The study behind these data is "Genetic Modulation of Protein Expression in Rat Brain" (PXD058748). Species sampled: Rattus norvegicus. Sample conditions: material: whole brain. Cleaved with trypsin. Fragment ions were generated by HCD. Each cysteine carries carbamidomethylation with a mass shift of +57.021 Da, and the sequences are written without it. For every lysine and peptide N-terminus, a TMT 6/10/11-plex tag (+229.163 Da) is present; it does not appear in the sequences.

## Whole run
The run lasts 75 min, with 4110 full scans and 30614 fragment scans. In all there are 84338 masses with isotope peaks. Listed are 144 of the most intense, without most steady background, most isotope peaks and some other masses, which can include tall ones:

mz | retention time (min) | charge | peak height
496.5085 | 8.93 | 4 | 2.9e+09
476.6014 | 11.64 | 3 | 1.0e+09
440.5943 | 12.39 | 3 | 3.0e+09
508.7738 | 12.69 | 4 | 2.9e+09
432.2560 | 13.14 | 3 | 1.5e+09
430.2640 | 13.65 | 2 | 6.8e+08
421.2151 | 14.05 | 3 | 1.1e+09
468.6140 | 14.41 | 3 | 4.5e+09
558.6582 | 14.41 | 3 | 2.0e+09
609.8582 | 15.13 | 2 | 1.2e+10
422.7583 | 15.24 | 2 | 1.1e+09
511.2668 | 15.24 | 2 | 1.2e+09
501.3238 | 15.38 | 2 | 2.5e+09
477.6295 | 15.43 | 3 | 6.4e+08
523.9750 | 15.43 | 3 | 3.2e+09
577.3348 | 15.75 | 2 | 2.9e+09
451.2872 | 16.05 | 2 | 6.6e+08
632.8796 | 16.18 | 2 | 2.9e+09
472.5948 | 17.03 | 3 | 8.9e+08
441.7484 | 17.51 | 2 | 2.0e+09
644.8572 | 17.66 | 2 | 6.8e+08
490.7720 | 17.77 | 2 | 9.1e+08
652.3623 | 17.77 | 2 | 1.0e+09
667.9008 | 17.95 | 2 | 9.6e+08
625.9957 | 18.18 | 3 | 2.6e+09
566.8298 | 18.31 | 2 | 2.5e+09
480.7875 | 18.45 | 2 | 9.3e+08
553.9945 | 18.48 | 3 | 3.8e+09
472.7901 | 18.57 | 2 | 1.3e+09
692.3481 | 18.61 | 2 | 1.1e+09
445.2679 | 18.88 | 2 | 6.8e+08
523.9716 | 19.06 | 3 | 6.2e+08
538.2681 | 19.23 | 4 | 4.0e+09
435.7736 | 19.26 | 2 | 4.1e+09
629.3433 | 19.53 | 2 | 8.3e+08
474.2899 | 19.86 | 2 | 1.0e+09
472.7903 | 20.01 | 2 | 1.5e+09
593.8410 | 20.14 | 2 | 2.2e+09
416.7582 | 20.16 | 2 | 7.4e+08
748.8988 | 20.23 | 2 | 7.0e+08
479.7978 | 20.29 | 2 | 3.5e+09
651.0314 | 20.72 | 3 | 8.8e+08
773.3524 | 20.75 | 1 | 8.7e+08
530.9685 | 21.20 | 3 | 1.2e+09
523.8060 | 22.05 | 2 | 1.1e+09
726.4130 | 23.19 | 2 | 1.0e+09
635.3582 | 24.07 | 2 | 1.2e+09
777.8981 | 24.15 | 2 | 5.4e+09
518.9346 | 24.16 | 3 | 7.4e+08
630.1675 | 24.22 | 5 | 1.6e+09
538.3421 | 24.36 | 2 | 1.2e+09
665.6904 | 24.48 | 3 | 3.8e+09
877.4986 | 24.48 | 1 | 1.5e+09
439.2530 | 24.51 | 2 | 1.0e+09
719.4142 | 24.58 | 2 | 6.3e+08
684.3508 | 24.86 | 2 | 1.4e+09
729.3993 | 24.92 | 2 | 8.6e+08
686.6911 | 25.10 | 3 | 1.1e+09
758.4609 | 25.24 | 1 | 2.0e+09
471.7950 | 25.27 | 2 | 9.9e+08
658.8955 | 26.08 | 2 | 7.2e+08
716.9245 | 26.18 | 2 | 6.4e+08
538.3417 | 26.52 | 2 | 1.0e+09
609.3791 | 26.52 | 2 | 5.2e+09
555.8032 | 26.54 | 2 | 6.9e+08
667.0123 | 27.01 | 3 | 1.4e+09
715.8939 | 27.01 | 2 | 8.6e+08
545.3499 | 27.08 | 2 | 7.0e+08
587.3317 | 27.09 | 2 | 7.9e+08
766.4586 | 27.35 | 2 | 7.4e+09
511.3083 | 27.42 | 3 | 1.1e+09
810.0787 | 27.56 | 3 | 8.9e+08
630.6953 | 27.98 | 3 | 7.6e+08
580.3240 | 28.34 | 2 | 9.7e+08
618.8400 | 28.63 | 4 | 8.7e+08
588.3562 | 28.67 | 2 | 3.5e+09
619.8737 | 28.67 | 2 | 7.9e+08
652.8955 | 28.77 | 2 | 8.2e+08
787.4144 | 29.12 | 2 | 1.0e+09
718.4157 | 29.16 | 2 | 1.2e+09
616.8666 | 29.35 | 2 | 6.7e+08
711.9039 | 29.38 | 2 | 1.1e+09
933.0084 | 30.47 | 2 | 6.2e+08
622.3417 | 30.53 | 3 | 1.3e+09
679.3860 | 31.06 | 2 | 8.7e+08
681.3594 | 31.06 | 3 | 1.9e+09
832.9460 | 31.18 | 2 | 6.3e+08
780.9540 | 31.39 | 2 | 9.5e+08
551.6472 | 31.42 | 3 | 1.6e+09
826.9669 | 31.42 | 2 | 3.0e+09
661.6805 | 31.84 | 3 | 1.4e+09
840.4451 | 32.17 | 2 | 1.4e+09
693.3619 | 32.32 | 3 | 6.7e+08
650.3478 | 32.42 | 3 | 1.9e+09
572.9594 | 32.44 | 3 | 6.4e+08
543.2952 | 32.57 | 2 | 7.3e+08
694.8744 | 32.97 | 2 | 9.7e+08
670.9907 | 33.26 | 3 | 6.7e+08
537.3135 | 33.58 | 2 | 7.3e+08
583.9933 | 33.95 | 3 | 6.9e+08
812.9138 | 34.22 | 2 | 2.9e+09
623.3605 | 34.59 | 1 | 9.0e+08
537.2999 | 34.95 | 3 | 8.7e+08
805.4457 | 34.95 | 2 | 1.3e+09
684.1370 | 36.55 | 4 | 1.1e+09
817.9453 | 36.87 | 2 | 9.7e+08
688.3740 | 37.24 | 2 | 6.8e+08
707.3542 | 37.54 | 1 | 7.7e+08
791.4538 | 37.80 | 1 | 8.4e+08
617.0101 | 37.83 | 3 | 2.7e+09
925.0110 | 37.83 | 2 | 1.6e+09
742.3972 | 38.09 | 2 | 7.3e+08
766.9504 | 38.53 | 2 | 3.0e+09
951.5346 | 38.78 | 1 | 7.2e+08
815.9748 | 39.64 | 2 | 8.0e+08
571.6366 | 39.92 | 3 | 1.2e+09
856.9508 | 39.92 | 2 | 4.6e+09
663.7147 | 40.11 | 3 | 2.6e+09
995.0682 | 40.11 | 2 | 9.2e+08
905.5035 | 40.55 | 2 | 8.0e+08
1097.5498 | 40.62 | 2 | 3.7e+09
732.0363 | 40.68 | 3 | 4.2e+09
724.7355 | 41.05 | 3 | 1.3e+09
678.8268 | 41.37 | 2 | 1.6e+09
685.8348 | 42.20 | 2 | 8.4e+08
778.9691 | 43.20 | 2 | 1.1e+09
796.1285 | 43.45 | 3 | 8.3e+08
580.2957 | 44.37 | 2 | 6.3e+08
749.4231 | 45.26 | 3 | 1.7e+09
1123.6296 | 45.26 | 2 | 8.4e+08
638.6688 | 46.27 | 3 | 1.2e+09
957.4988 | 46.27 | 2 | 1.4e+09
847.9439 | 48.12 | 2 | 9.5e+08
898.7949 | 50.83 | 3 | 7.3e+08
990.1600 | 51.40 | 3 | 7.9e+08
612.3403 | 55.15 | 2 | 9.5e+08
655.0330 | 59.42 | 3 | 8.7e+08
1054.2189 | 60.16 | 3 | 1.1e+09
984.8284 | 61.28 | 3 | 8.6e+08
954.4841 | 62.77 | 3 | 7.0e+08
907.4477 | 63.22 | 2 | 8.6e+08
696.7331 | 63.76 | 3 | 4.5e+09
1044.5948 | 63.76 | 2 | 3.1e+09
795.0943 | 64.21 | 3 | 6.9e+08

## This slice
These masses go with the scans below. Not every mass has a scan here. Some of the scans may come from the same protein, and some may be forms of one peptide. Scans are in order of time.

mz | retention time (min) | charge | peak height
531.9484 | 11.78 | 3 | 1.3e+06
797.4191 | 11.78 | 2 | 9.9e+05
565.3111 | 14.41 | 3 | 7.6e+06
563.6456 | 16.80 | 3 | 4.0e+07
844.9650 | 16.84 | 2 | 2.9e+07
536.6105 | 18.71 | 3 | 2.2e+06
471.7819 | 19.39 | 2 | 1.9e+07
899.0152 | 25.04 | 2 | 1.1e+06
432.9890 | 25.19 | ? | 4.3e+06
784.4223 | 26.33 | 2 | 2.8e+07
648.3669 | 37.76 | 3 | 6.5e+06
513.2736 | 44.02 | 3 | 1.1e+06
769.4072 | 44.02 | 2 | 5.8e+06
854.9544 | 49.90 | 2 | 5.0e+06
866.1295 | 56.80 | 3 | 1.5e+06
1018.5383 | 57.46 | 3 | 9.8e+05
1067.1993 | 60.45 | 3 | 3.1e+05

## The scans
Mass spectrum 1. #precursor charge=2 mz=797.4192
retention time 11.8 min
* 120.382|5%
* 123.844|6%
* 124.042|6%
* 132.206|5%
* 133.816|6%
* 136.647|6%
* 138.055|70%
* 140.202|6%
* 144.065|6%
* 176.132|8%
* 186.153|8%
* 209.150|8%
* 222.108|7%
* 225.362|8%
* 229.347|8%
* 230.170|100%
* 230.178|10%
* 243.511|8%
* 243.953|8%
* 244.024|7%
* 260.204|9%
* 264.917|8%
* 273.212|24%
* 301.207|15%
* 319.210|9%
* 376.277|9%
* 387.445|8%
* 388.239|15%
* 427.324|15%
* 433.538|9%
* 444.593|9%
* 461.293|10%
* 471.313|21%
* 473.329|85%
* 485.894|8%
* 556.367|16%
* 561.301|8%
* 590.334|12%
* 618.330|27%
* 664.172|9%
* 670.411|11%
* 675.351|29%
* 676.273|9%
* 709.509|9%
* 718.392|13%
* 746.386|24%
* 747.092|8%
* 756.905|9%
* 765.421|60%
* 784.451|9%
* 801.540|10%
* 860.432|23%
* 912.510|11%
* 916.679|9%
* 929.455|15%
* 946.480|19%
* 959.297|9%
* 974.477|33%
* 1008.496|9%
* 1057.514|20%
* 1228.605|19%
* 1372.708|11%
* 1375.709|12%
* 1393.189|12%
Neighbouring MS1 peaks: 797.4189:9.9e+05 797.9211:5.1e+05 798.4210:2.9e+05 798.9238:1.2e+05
Leading candidate: ASTEGANNM(+15.99)PK
Assignment confidence: 0.99
Ions assigned:
376.277 y1
473.329 y2
301.207 b1
388.239 b2
618.330 b4
675.351 b5
746.386 b6
860.432 b7
974.477 b8
556.367 y3-CH4SO
670.411 y4-CH4SO
784.451 y5-CH4SO
912.510 y7-CH4SO
1057.514 b9-CH4SO
273.212 a1
461.293 a3
590.334 a4
718.392 a6
946.480 a8
765.421 p-CH4SO++
230.170 tag ion

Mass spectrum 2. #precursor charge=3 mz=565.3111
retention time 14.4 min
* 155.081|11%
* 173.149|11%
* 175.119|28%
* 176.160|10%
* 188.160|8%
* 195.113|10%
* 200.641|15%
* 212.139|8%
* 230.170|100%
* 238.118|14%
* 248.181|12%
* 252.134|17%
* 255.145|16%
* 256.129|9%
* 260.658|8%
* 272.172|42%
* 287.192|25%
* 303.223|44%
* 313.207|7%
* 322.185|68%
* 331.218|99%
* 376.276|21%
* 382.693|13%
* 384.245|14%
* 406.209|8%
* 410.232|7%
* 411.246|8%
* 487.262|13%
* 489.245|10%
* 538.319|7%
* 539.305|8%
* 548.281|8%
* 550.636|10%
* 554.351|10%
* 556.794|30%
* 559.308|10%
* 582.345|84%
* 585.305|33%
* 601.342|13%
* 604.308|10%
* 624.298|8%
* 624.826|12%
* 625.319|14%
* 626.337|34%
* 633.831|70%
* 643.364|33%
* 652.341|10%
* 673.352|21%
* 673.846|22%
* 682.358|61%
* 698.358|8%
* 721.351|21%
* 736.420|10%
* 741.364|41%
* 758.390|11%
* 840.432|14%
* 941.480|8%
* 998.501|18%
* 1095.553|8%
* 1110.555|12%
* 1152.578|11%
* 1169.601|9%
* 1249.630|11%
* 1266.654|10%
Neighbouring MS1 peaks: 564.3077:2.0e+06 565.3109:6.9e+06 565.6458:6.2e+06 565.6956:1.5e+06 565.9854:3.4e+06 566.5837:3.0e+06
Leading candidate: TPPGPGTVDSQRPR
Assignment confidence: 0.99
Ions assigned:
175.119 y1
272.172 y2
643.364 y5
322.185 y5++
758.390 y6
556.794 y10++
1169.601 y11
585.305 y11++
633.831 y12++
682.358 y13++
331.218 b1
582.345 b4
736.420 b6
1266.654 b11
255.145 y2-NH3
411.246 y3-NH3
538.319 y4-H2O
539.305 y4-NH3
626.337 y5-NH3
741.364 y6-NH3
840.432 y7-NH3
941.480 y8-NH3
998.501 y9-NH3
1095.553 y10-NH3
548.281 y10-NH3++
1152.578 y11-NH3
624.826 y12-H2O++
625.319 y12-NH3++
673.352 y13-H2O++
673.846 y13-NH3++
1249.630 b11-NH3
303.223 a1
554.351 a4
559.308 p-H2O+++
155.081 int(PG)
195.113 int(PP)
238.118 int(PGT-H2O)
252.134 int(PPG)
256.129 int(PGT)
406.209 int(PPGPG)
230.170 tag ion

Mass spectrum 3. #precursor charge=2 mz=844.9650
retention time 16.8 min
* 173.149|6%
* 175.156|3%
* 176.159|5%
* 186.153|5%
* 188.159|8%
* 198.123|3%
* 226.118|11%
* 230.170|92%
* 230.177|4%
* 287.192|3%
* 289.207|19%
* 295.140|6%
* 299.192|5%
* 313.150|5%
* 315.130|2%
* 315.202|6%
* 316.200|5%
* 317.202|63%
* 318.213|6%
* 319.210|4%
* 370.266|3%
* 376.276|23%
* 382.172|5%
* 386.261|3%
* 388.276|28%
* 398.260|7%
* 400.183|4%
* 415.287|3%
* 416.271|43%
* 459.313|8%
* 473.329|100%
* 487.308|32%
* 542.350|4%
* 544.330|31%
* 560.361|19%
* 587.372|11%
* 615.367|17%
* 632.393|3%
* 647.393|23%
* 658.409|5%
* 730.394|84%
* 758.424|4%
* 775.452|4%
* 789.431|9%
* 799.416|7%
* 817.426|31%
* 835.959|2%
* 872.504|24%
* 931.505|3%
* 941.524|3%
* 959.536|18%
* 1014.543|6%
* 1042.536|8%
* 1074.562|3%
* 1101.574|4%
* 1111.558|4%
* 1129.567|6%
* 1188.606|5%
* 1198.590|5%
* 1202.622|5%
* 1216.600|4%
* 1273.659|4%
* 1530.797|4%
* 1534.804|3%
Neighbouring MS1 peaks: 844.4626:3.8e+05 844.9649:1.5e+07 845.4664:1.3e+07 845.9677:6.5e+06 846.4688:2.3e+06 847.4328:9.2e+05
Leading candidate: SVAGADSPQSSPK
Assignment confidence: 0.99
Ions assigned:
376.276 y1
473.329 y2
560.361 y3
647.393 y4
775.452 y5
872.504 y6
959.536 y7
1074.562 y8
1202.622 y10
1273.659 y11
317.202 b1
416.271 b2
487.308 b3
544.330 b4
615.367 b5
730.394 b6
817.426 b7
1042.536 b9
1129.567 b10
1216.600 b11
542.350 y3-H2O
758.424 y5-NH3
941.524 y7-H2O
398.260 b2-H2O
799.416 b7-H2O
1111.558 b10-H2O
1198.590 b11-H2O
289.207 a1
388.276 a2
459.313 a3
587.372 a5
789.431 a7
1014.543 a9
1101.574 a10
1188.606 a11
835.959 p-H2O++
198.123 int(PQ-CO)
226.118 int(PQ)
295.140 int(SPQ-H2O)
313.150 int(SPQ)
315.130 int(AGAD)
400.183 int(SPQS)
230.170 tag ion

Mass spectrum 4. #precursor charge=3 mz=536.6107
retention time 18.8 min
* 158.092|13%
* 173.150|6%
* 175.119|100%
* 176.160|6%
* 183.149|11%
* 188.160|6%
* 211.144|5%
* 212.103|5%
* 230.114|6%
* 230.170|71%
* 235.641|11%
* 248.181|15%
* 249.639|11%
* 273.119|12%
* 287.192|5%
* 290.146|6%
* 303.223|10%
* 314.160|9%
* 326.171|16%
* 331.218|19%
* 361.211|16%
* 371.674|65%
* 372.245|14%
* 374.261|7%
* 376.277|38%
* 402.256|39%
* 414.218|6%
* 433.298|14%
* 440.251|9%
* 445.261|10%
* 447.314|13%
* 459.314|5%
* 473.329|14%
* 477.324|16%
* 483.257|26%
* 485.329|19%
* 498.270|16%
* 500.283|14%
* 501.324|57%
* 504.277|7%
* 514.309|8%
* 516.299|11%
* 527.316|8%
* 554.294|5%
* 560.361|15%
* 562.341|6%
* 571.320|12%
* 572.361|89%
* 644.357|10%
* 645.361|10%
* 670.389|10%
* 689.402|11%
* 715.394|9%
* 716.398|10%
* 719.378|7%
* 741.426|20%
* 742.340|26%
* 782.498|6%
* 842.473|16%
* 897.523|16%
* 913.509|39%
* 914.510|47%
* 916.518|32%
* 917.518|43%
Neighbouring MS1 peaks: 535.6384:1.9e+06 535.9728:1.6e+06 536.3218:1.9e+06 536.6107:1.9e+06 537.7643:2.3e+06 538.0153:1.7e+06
Leading candidate: MHEDIEM(+15.99)TK
Assignment confidence: 0.99
Ions assigned:
376.277 y1
477.324 y2
361.211 b1
498.270 b2
249.639 b2++
314.160 b3++
742.340 b4
371.674 b4++
459.314 y2-H2O
560.361 y3-CH4SO
689.402 y4-CH4SO
917.518 y6-CH4SO
230.170 tag ion

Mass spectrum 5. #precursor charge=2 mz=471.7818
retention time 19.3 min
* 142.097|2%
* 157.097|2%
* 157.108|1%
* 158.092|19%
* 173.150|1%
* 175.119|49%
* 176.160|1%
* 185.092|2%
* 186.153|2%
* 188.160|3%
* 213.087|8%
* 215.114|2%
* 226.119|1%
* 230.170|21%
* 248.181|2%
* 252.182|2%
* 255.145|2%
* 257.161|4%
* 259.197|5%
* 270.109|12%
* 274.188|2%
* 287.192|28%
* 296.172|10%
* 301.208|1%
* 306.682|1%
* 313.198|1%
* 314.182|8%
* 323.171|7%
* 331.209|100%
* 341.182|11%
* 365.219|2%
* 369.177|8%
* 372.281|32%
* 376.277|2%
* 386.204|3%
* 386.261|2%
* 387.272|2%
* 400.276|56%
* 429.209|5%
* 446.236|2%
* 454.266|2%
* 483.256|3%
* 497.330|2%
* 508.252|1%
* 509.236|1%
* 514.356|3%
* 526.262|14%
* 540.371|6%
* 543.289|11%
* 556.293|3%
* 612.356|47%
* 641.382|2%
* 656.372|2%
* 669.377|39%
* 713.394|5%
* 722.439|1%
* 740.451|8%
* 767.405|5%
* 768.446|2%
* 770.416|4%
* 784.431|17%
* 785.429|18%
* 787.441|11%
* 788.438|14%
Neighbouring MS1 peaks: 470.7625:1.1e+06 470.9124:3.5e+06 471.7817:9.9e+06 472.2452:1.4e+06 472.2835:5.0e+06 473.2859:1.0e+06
Leading candidate: GLPDGVR
Assignment confidence: 0.99
Ions assigned:
175.119 y1
274.188 y2
331.209 y3
446.236 y4
543.289 y5
656.372 y6
287.192 b1
400.276 b2
497.330 b3
612.356 b4
669.377 b5
768.446 b6
157.108 y1-H2O
158.092 y1-NH3
257.161 y2-NH3
313.198 y3-H2O
314.182 y3-NH3
429.209 y4-NH3
526.262 y5-NH3
259.197 a1
372.281 a2
641.382 a5
740.451 a6
157.097 int(GV)
185.092 int(PD-CO)
213.087 int(PD)
270.109 int(PDG)
369.177 int(PDGV)
230.170 tag ion

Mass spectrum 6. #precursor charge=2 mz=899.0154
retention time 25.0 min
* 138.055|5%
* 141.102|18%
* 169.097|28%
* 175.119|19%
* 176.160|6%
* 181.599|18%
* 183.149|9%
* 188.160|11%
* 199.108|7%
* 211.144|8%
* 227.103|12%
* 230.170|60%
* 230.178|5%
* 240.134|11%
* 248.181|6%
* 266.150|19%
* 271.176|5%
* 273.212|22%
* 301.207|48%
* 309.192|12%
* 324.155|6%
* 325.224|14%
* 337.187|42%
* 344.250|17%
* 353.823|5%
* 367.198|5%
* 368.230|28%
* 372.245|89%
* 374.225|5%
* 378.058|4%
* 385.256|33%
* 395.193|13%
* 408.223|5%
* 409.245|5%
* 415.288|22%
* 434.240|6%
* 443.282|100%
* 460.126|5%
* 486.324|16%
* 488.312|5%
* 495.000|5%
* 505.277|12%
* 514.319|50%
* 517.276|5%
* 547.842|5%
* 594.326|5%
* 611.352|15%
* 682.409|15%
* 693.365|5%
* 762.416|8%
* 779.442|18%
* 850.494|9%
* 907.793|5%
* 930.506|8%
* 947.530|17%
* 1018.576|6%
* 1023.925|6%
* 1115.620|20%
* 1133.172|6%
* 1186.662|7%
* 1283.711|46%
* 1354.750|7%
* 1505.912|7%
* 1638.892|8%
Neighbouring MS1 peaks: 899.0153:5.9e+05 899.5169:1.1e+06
Leading candidate: AAAAPAPAPAPAPEPLR
Assignment confidence: 0.99
Ions assigned:
175.119 y1
385.256 y3
611.352 y5
779.442 y7
947.530 y9
1354.750 y14
301.207 b1
372.245 b2
443.282 b3
514.319 b4
682.409 b6
850.494 b8
271.176 y2-NH3
368.230 y3-NH3
594.326 y5-NH3
762.416 y7-NH3
930.506 y9-NH3
273.212 a1
344.250 a2
415.288 a3
486.324 a4
141.102 int(AP-CO)
169.097 int(AP)
183.149 int(PL-CO)
199.108 int(PE-CO)
211.144 int(PL)
227.103 int(PE)
240.134 int(AAP)
266.150 int(PAP)
324.155 int(PEP)
337.187 int(APAP)
395.193 int(PAPE)
434.240 int(PAPAP)
505.277 int(PAPAPA)
230.170 tag ion

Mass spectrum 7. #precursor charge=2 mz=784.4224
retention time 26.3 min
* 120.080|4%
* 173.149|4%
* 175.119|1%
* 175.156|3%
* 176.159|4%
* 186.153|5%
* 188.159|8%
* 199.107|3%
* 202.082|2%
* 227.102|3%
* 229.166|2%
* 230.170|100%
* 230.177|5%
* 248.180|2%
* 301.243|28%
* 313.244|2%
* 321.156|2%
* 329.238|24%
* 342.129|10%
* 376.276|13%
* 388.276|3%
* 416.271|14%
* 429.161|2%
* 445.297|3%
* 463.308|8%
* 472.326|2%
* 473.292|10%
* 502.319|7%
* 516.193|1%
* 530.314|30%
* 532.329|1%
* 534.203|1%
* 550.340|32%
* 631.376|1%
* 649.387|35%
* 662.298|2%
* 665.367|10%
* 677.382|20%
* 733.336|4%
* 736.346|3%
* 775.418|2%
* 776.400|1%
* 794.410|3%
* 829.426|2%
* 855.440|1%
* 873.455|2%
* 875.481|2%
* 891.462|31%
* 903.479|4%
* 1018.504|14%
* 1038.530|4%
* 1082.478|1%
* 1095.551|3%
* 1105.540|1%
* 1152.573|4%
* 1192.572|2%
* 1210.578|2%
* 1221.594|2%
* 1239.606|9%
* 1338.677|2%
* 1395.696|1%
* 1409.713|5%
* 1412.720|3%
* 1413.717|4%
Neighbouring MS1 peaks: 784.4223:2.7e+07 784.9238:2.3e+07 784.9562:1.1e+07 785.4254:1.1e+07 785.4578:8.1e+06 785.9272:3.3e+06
Leading candidate: VSGGFPEDSSK
Assignment confidence: 0.99
Ions assigned:
376.276 y1
463.308 y2
550.340 y3
665.367 y4
794.410 y5
891.462 y6
1038.530 y7
1095.551 y8
1152.573 y9
1239.606 y10
329.238 b1
416.271 b2
473.292 b3
530.314 b4
677.382 b5
903.479 b7
1018.504 b8
1105.540 b9
1192.572 b10
532.329 y3-H2O
776.400 y5-H2O
873.455 y6-H2O
1221.594 y10-H2O
301.243 a1
388.276 a2
445.297 a3
502.319 a4
649.387 a5
875.481 a7
775.418 p-H2O++
199.107 int(PE-CO)
202.082 int(SGG)
227.102 int(PE)
342.129 int(PED)
429.161 int(PEDS)
516.193 int(PEDSS)
120.080 immonium F
230.170 tag ion

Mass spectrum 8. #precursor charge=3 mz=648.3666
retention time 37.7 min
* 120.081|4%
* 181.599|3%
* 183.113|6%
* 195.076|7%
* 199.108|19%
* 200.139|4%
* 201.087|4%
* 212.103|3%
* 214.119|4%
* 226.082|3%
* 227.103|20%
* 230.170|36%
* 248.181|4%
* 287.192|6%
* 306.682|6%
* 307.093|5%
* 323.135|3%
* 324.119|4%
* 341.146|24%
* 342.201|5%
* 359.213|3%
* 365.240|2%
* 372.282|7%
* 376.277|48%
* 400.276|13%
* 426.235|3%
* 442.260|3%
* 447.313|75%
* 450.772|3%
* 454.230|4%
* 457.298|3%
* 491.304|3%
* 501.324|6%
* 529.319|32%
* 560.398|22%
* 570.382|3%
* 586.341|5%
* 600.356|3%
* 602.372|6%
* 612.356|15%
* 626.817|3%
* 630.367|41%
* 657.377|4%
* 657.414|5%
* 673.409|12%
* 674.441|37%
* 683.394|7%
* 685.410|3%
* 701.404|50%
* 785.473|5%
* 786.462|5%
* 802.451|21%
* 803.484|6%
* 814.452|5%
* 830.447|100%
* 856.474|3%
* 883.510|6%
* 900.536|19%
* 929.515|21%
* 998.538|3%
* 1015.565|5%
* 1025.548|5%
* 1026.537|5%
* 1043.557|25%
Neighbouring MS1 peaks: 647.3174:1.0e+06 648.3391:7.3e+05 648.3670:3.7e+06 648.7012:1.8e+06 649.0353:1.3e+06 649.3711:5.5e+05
Leading candidate: GLETAEVNPENLAK
Assignment confidence: 0.99
Ions assigned:
376.277 y1
447.313 y2
560.398 y3
674.441 y4
803.484 y5
900.536 y6
450.772 y6++
287.192 b1
400.276 b2
529.319 b3
630.367 b4
701.404 b5
830.447 b6
929.515 b7
1043.557 b8
657.414 y4-NH3
785.473 y5-H2O
786.462 y5-NH3
883.510 y6-NH3
442.260 y6-NH3++
612.356 b4-H2O
683.394 b5-H2O
1025.548 b8-H2O
1026.537 b8-NH3
372.282 a2
501.324 a3
602.372 a4
673.409 a5
802.451 a6
1015.565 a8
199.108 int(PE-CO)
201.087 int(AE)
212.103 int(NP)
214.119 int(VN)
227.103 int(PE)
323.135 int(NPE-H2O)
341.146 int(NPE)
454.230 int(PENL)
230.170 tag ion

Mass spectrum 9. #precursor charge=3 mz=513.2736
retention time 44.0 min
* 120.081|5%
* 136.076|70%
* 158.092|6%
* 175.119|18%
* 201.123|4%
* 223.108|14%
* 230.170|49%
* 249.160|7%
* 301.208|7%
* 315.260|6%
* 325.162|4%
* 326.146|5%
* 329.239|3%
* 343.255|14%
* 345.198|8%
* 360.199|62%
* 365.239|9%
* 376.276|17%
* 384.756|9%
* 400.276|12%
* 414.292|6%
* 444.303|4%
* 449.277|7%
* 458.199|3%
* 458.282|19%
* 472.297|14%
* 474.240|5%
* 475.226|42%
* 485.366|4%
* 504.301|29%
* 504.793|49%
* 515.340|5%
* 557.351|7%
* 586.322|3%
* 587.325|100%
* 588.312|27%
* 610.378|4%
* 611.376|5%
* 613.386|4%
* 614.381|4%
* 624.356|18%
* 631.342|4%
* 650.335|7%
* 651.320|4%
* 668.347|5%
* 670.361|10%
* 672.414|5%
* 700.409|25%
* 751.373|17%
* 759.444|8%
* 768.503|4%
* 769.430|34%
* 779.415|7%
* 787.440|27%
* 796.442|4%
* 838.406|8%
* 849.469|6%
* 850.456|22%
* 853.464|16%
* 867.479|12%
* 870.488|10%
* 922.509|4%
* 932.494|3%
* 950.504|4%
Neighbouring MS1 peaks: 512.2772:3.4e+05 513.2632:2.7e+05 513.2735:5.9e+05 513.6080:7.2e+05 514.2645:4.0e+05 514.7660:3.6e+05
Leading candidate: LEDLSYLDGQR
Assignment confidence: 0.99
Ions assigned:
175.119 y1
360.199 y3
475.226 y4
588.312 y5
751.373 y6
838.406 y7
343.255 b1
472.297 b2
587.325 b3
700.409 b4
787.440 b5
950.504 b6
158.092 y1-NH3
458.199 y4-NH3
769.430 b5-H2O
932.494 b6-H2O
315.260 a1
444.303 a2
672.414 a4
759.444 a5
922.509 a6
201.123 int(LS)
136.076 immonium Y
230.170 tag ion

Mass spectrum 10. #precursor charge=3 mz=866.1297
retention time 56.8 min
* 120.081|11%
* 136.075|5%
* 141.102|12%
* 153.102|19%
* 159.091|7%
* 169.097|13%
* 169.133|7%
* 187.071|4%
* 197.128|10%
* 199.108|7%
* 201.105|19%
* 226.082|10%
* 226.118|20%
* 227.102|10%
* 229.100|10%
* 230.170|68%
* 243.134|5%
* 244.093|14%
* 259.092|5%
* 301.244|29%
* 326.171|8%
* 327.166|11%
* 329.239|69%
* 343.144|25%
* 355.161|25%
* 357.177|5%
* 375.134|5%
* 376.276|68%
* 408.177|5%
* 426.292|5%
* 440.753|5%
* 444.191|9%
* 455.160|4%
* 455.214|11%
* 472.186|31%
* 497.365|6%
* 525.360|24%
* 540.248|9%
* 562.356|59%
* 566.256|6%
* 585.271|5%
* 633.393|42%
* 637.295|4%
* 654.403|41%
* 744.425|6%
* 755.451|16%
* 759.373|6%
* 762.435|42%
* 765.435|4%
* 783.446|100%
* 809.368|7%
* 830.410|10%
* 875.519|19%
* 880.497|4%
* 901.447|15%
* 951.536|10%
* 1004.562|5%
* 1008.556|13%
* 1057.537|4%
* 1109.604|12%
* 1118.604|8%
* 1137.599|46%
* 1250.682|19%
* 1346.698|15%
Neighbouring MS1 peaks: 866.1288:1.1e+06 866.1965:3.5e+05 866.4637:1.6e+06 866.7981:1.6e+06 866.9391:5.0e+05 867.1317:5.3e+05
Leading candidate: VPVEEPAGELPMNEIEAWK
Assignment confidence: 0.99
Ions assigned:
376.276 y1
562.356 y2
633.393 y3
762.435 y4
875.519 y5
1004.562 y6
1118.604 y7
1346.698 y9
329.239 b1
426.292 b2
525.360 b3
654.403 b4
783.446 b5
880.497 b6
951.536 b7
1008.556 b8
1137.599 b9
1250.682 b10
744.425 y4-H2O
765.435 b5-H2O
301.244 a1
497.365 a3
755.451 a5
1109.604 a9
141.102 int(PA-CO)
169.097 int(PA)
169.133 int(PV-CO)
187.071 int(GE)
197.128 int(PV)
199.108 int(EP-CO)
201.105 int(PM-CO)
226.082 int(NE-H2O)
226.118 int(PAG)
227.102 int(EP)
229.100 int(PM)
243.134 int(EL)
244.093 int(NE)
259.092 int(EE)
326.171 int(PVE)
343.144 int(PMN)
355.161 int(EPAG)
357.177 int(NEI)
375.134 int(MNE)
455.214 int(PVEE)
472.186 int(PMNE)
585.271 int(PMNEI)
159.091 immonium W
230.170 tag ion

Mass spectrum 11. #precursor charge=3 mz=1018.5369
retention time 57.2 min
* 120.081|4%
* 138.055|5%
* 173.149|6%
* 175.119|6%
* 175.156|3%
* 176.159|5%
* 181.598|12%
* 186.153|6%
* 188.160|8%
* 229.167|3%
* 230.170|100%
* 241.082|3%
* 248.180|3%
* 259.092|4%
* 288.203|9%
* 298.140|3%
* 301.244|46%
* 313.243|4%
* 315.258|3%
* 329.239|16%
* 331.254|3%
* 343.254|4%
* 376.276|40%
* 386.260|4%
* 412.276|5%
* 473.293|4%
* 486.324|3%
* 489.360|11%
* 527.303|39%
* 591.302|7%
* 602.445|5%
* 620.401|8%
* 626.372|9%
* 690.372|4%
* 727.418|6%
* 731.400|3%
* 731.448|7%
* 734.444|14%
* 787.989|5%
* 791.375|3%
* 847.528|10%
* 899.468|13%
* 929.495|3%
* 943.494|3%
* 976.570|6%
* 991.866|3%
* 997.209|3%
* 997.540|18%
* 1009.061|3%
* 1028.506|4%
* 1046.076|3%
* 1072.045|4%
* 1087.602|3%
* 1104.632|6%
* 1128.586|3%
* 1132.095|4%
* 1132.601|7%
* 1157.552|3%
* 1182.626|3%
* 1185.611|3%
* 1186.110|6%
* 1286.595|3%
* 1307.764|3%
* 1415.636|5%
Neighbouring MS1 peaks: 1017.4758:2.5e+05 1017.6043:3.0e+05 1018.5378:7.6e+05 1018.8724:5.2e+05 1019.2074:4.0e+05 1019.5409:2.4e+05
Leading candidate: VM(+15.99)DVTGDEEEEIKQEINMLK
Assignment confidence: 0.99
Ions assigned:
376.276 y1
489.360 y2
620.401 y3
734.444 y4
847.528 y5
976.570 y6
1104.632 y7
731.448 y8++
787.989 y9++
1046.076 y13++
1132.095 y15++
1182.626 y16++
329.239 b1
591.302 b3
690.372 b4
1087.602 y7-NH3
412.276 b2-CH4SO
527.303 b3-CH4SO
626.372 b4-CH4SO
727.418 b5-CH4SO
899.468 b7-CH4SO
1028.506 b8-CH4SO
1157.552 b9-CH4SO
1286.595 b10-CH4SO
1415.636 b11-CH4SO
301.244 a1
997.209 p-CH4SO+++
230.170 tag ion
1132.601 y15++ isotope

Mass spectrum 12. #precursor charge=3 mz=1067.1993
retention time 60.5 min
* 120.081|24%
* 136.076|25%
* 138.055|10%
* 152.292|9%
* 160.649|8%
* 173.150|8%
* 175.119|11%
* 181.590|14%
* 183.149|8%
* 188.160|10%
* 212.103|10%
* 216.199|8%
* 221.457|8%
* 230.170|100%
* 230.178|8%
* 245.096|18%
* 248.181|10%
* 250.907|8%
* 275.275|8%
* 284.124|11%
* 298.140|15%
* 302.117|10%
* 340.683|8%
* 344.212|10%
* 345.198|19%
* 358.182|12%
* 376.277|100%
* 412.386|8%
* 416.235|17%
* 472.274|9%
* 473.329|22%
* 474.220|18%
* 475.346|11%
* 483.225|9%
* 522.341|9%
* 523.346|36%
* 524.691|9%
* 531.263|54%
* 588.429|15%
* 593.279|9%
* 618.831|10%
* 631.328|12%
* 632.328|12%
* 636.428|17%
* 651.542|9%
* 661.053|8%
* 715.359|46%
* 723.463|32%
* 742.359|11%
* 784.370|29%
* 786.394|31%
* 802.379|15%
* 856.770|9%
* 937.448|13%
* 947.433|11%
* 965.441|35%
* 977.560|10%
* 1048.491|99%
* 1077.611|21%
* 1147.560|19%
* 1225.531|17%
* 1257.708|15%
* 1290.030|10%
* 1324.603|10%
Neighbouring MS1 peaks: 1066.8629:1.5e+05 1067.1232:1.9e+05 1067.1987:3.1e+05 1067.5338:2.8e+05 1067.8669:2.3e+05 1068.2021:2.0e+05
Leading candidate: QNQDAFDVIITDSSDPM(+15.99)GPAESLFK
Assignment confidence: 0.90
Ions assigned:
376.277 y1
523.346 y2
636.428 y3
723.463 y4
1077.611 y8
472.274 b2
715.359 b4
786.394 b5
1048.491 b7
1147.560 b8
1257.708 y10-CH4SO
298.140 int(PAE)
302.117 int(PM(+15.99)G)
120.081 immonium F
230.170 tag ion

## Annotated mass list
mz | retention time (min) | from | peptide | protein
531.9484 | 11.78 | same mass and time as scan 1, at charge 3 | ASTEGANNM(+15.99)PK | Slc1a2
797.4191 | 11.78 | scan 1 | ASTEGANNM(+15.99)PK | Slc1a2
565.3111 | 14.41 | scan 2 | TPPGPGTVDSQRPR | Tanc1
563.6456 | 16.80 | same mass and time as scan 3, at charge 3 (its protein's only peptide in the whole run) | SVAGADSPQSSPK | Iars2 (rests on one peptide)
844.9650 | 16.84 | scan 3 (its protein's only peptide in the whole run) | SVAGADSPQSSPK | Iars2 (rests on one peptide)
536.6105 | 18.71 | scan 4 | MHEDIEM(+15.99)TK | Slc1a2
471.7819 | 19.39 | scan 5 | GLPDGVR | Ppp6r3
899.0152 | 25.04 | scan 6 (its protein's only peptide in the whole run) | AAAAPAPAPAPAPEPLR | RCG32620, isoform CRA_b (A6HJW4) (rests on one peptide)
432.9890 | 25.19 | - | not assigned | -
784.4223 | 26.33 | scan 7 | VSGGFPEDSSK | Stx7
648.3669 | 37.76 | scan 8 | GLETAEVNPENLAK | Zzef1
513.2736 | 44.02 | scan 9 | LEDLSYLDGQR | Tanc1
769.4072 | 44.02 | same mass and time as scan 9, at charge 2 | LEDLSYLDGQR | Tanc1
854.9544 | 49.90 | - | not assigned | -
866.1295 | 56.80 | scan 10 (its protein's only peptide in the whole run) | VPVEEPAGELPMNEIEAWK | Pld3 (rests on one peptide)
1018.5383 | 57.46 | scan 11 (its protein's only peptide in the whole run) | VM(+15.99)DVTGDEEEEIKQEINMLK | Tnik (rests on one peptide)
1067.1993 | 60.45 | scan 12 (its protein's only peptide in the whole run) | QNQDAFDVIITDSSDPM(+15.99)GPAESLFK | Srm (rests on one peptide)

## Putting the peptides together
- Scans 1 and 4: 2 peptides of Excitatory amino acid transporter 2 (Slc1a2, P31596). These scans cover residues 2-12 and 509-517 of its 573 residues.
- Scans 2 and 9: 2 peptides of Protein TANC1 (Tanc1, Q6F6B3). These scans cover residues 319-329 and 468-481 of its 1849 residues.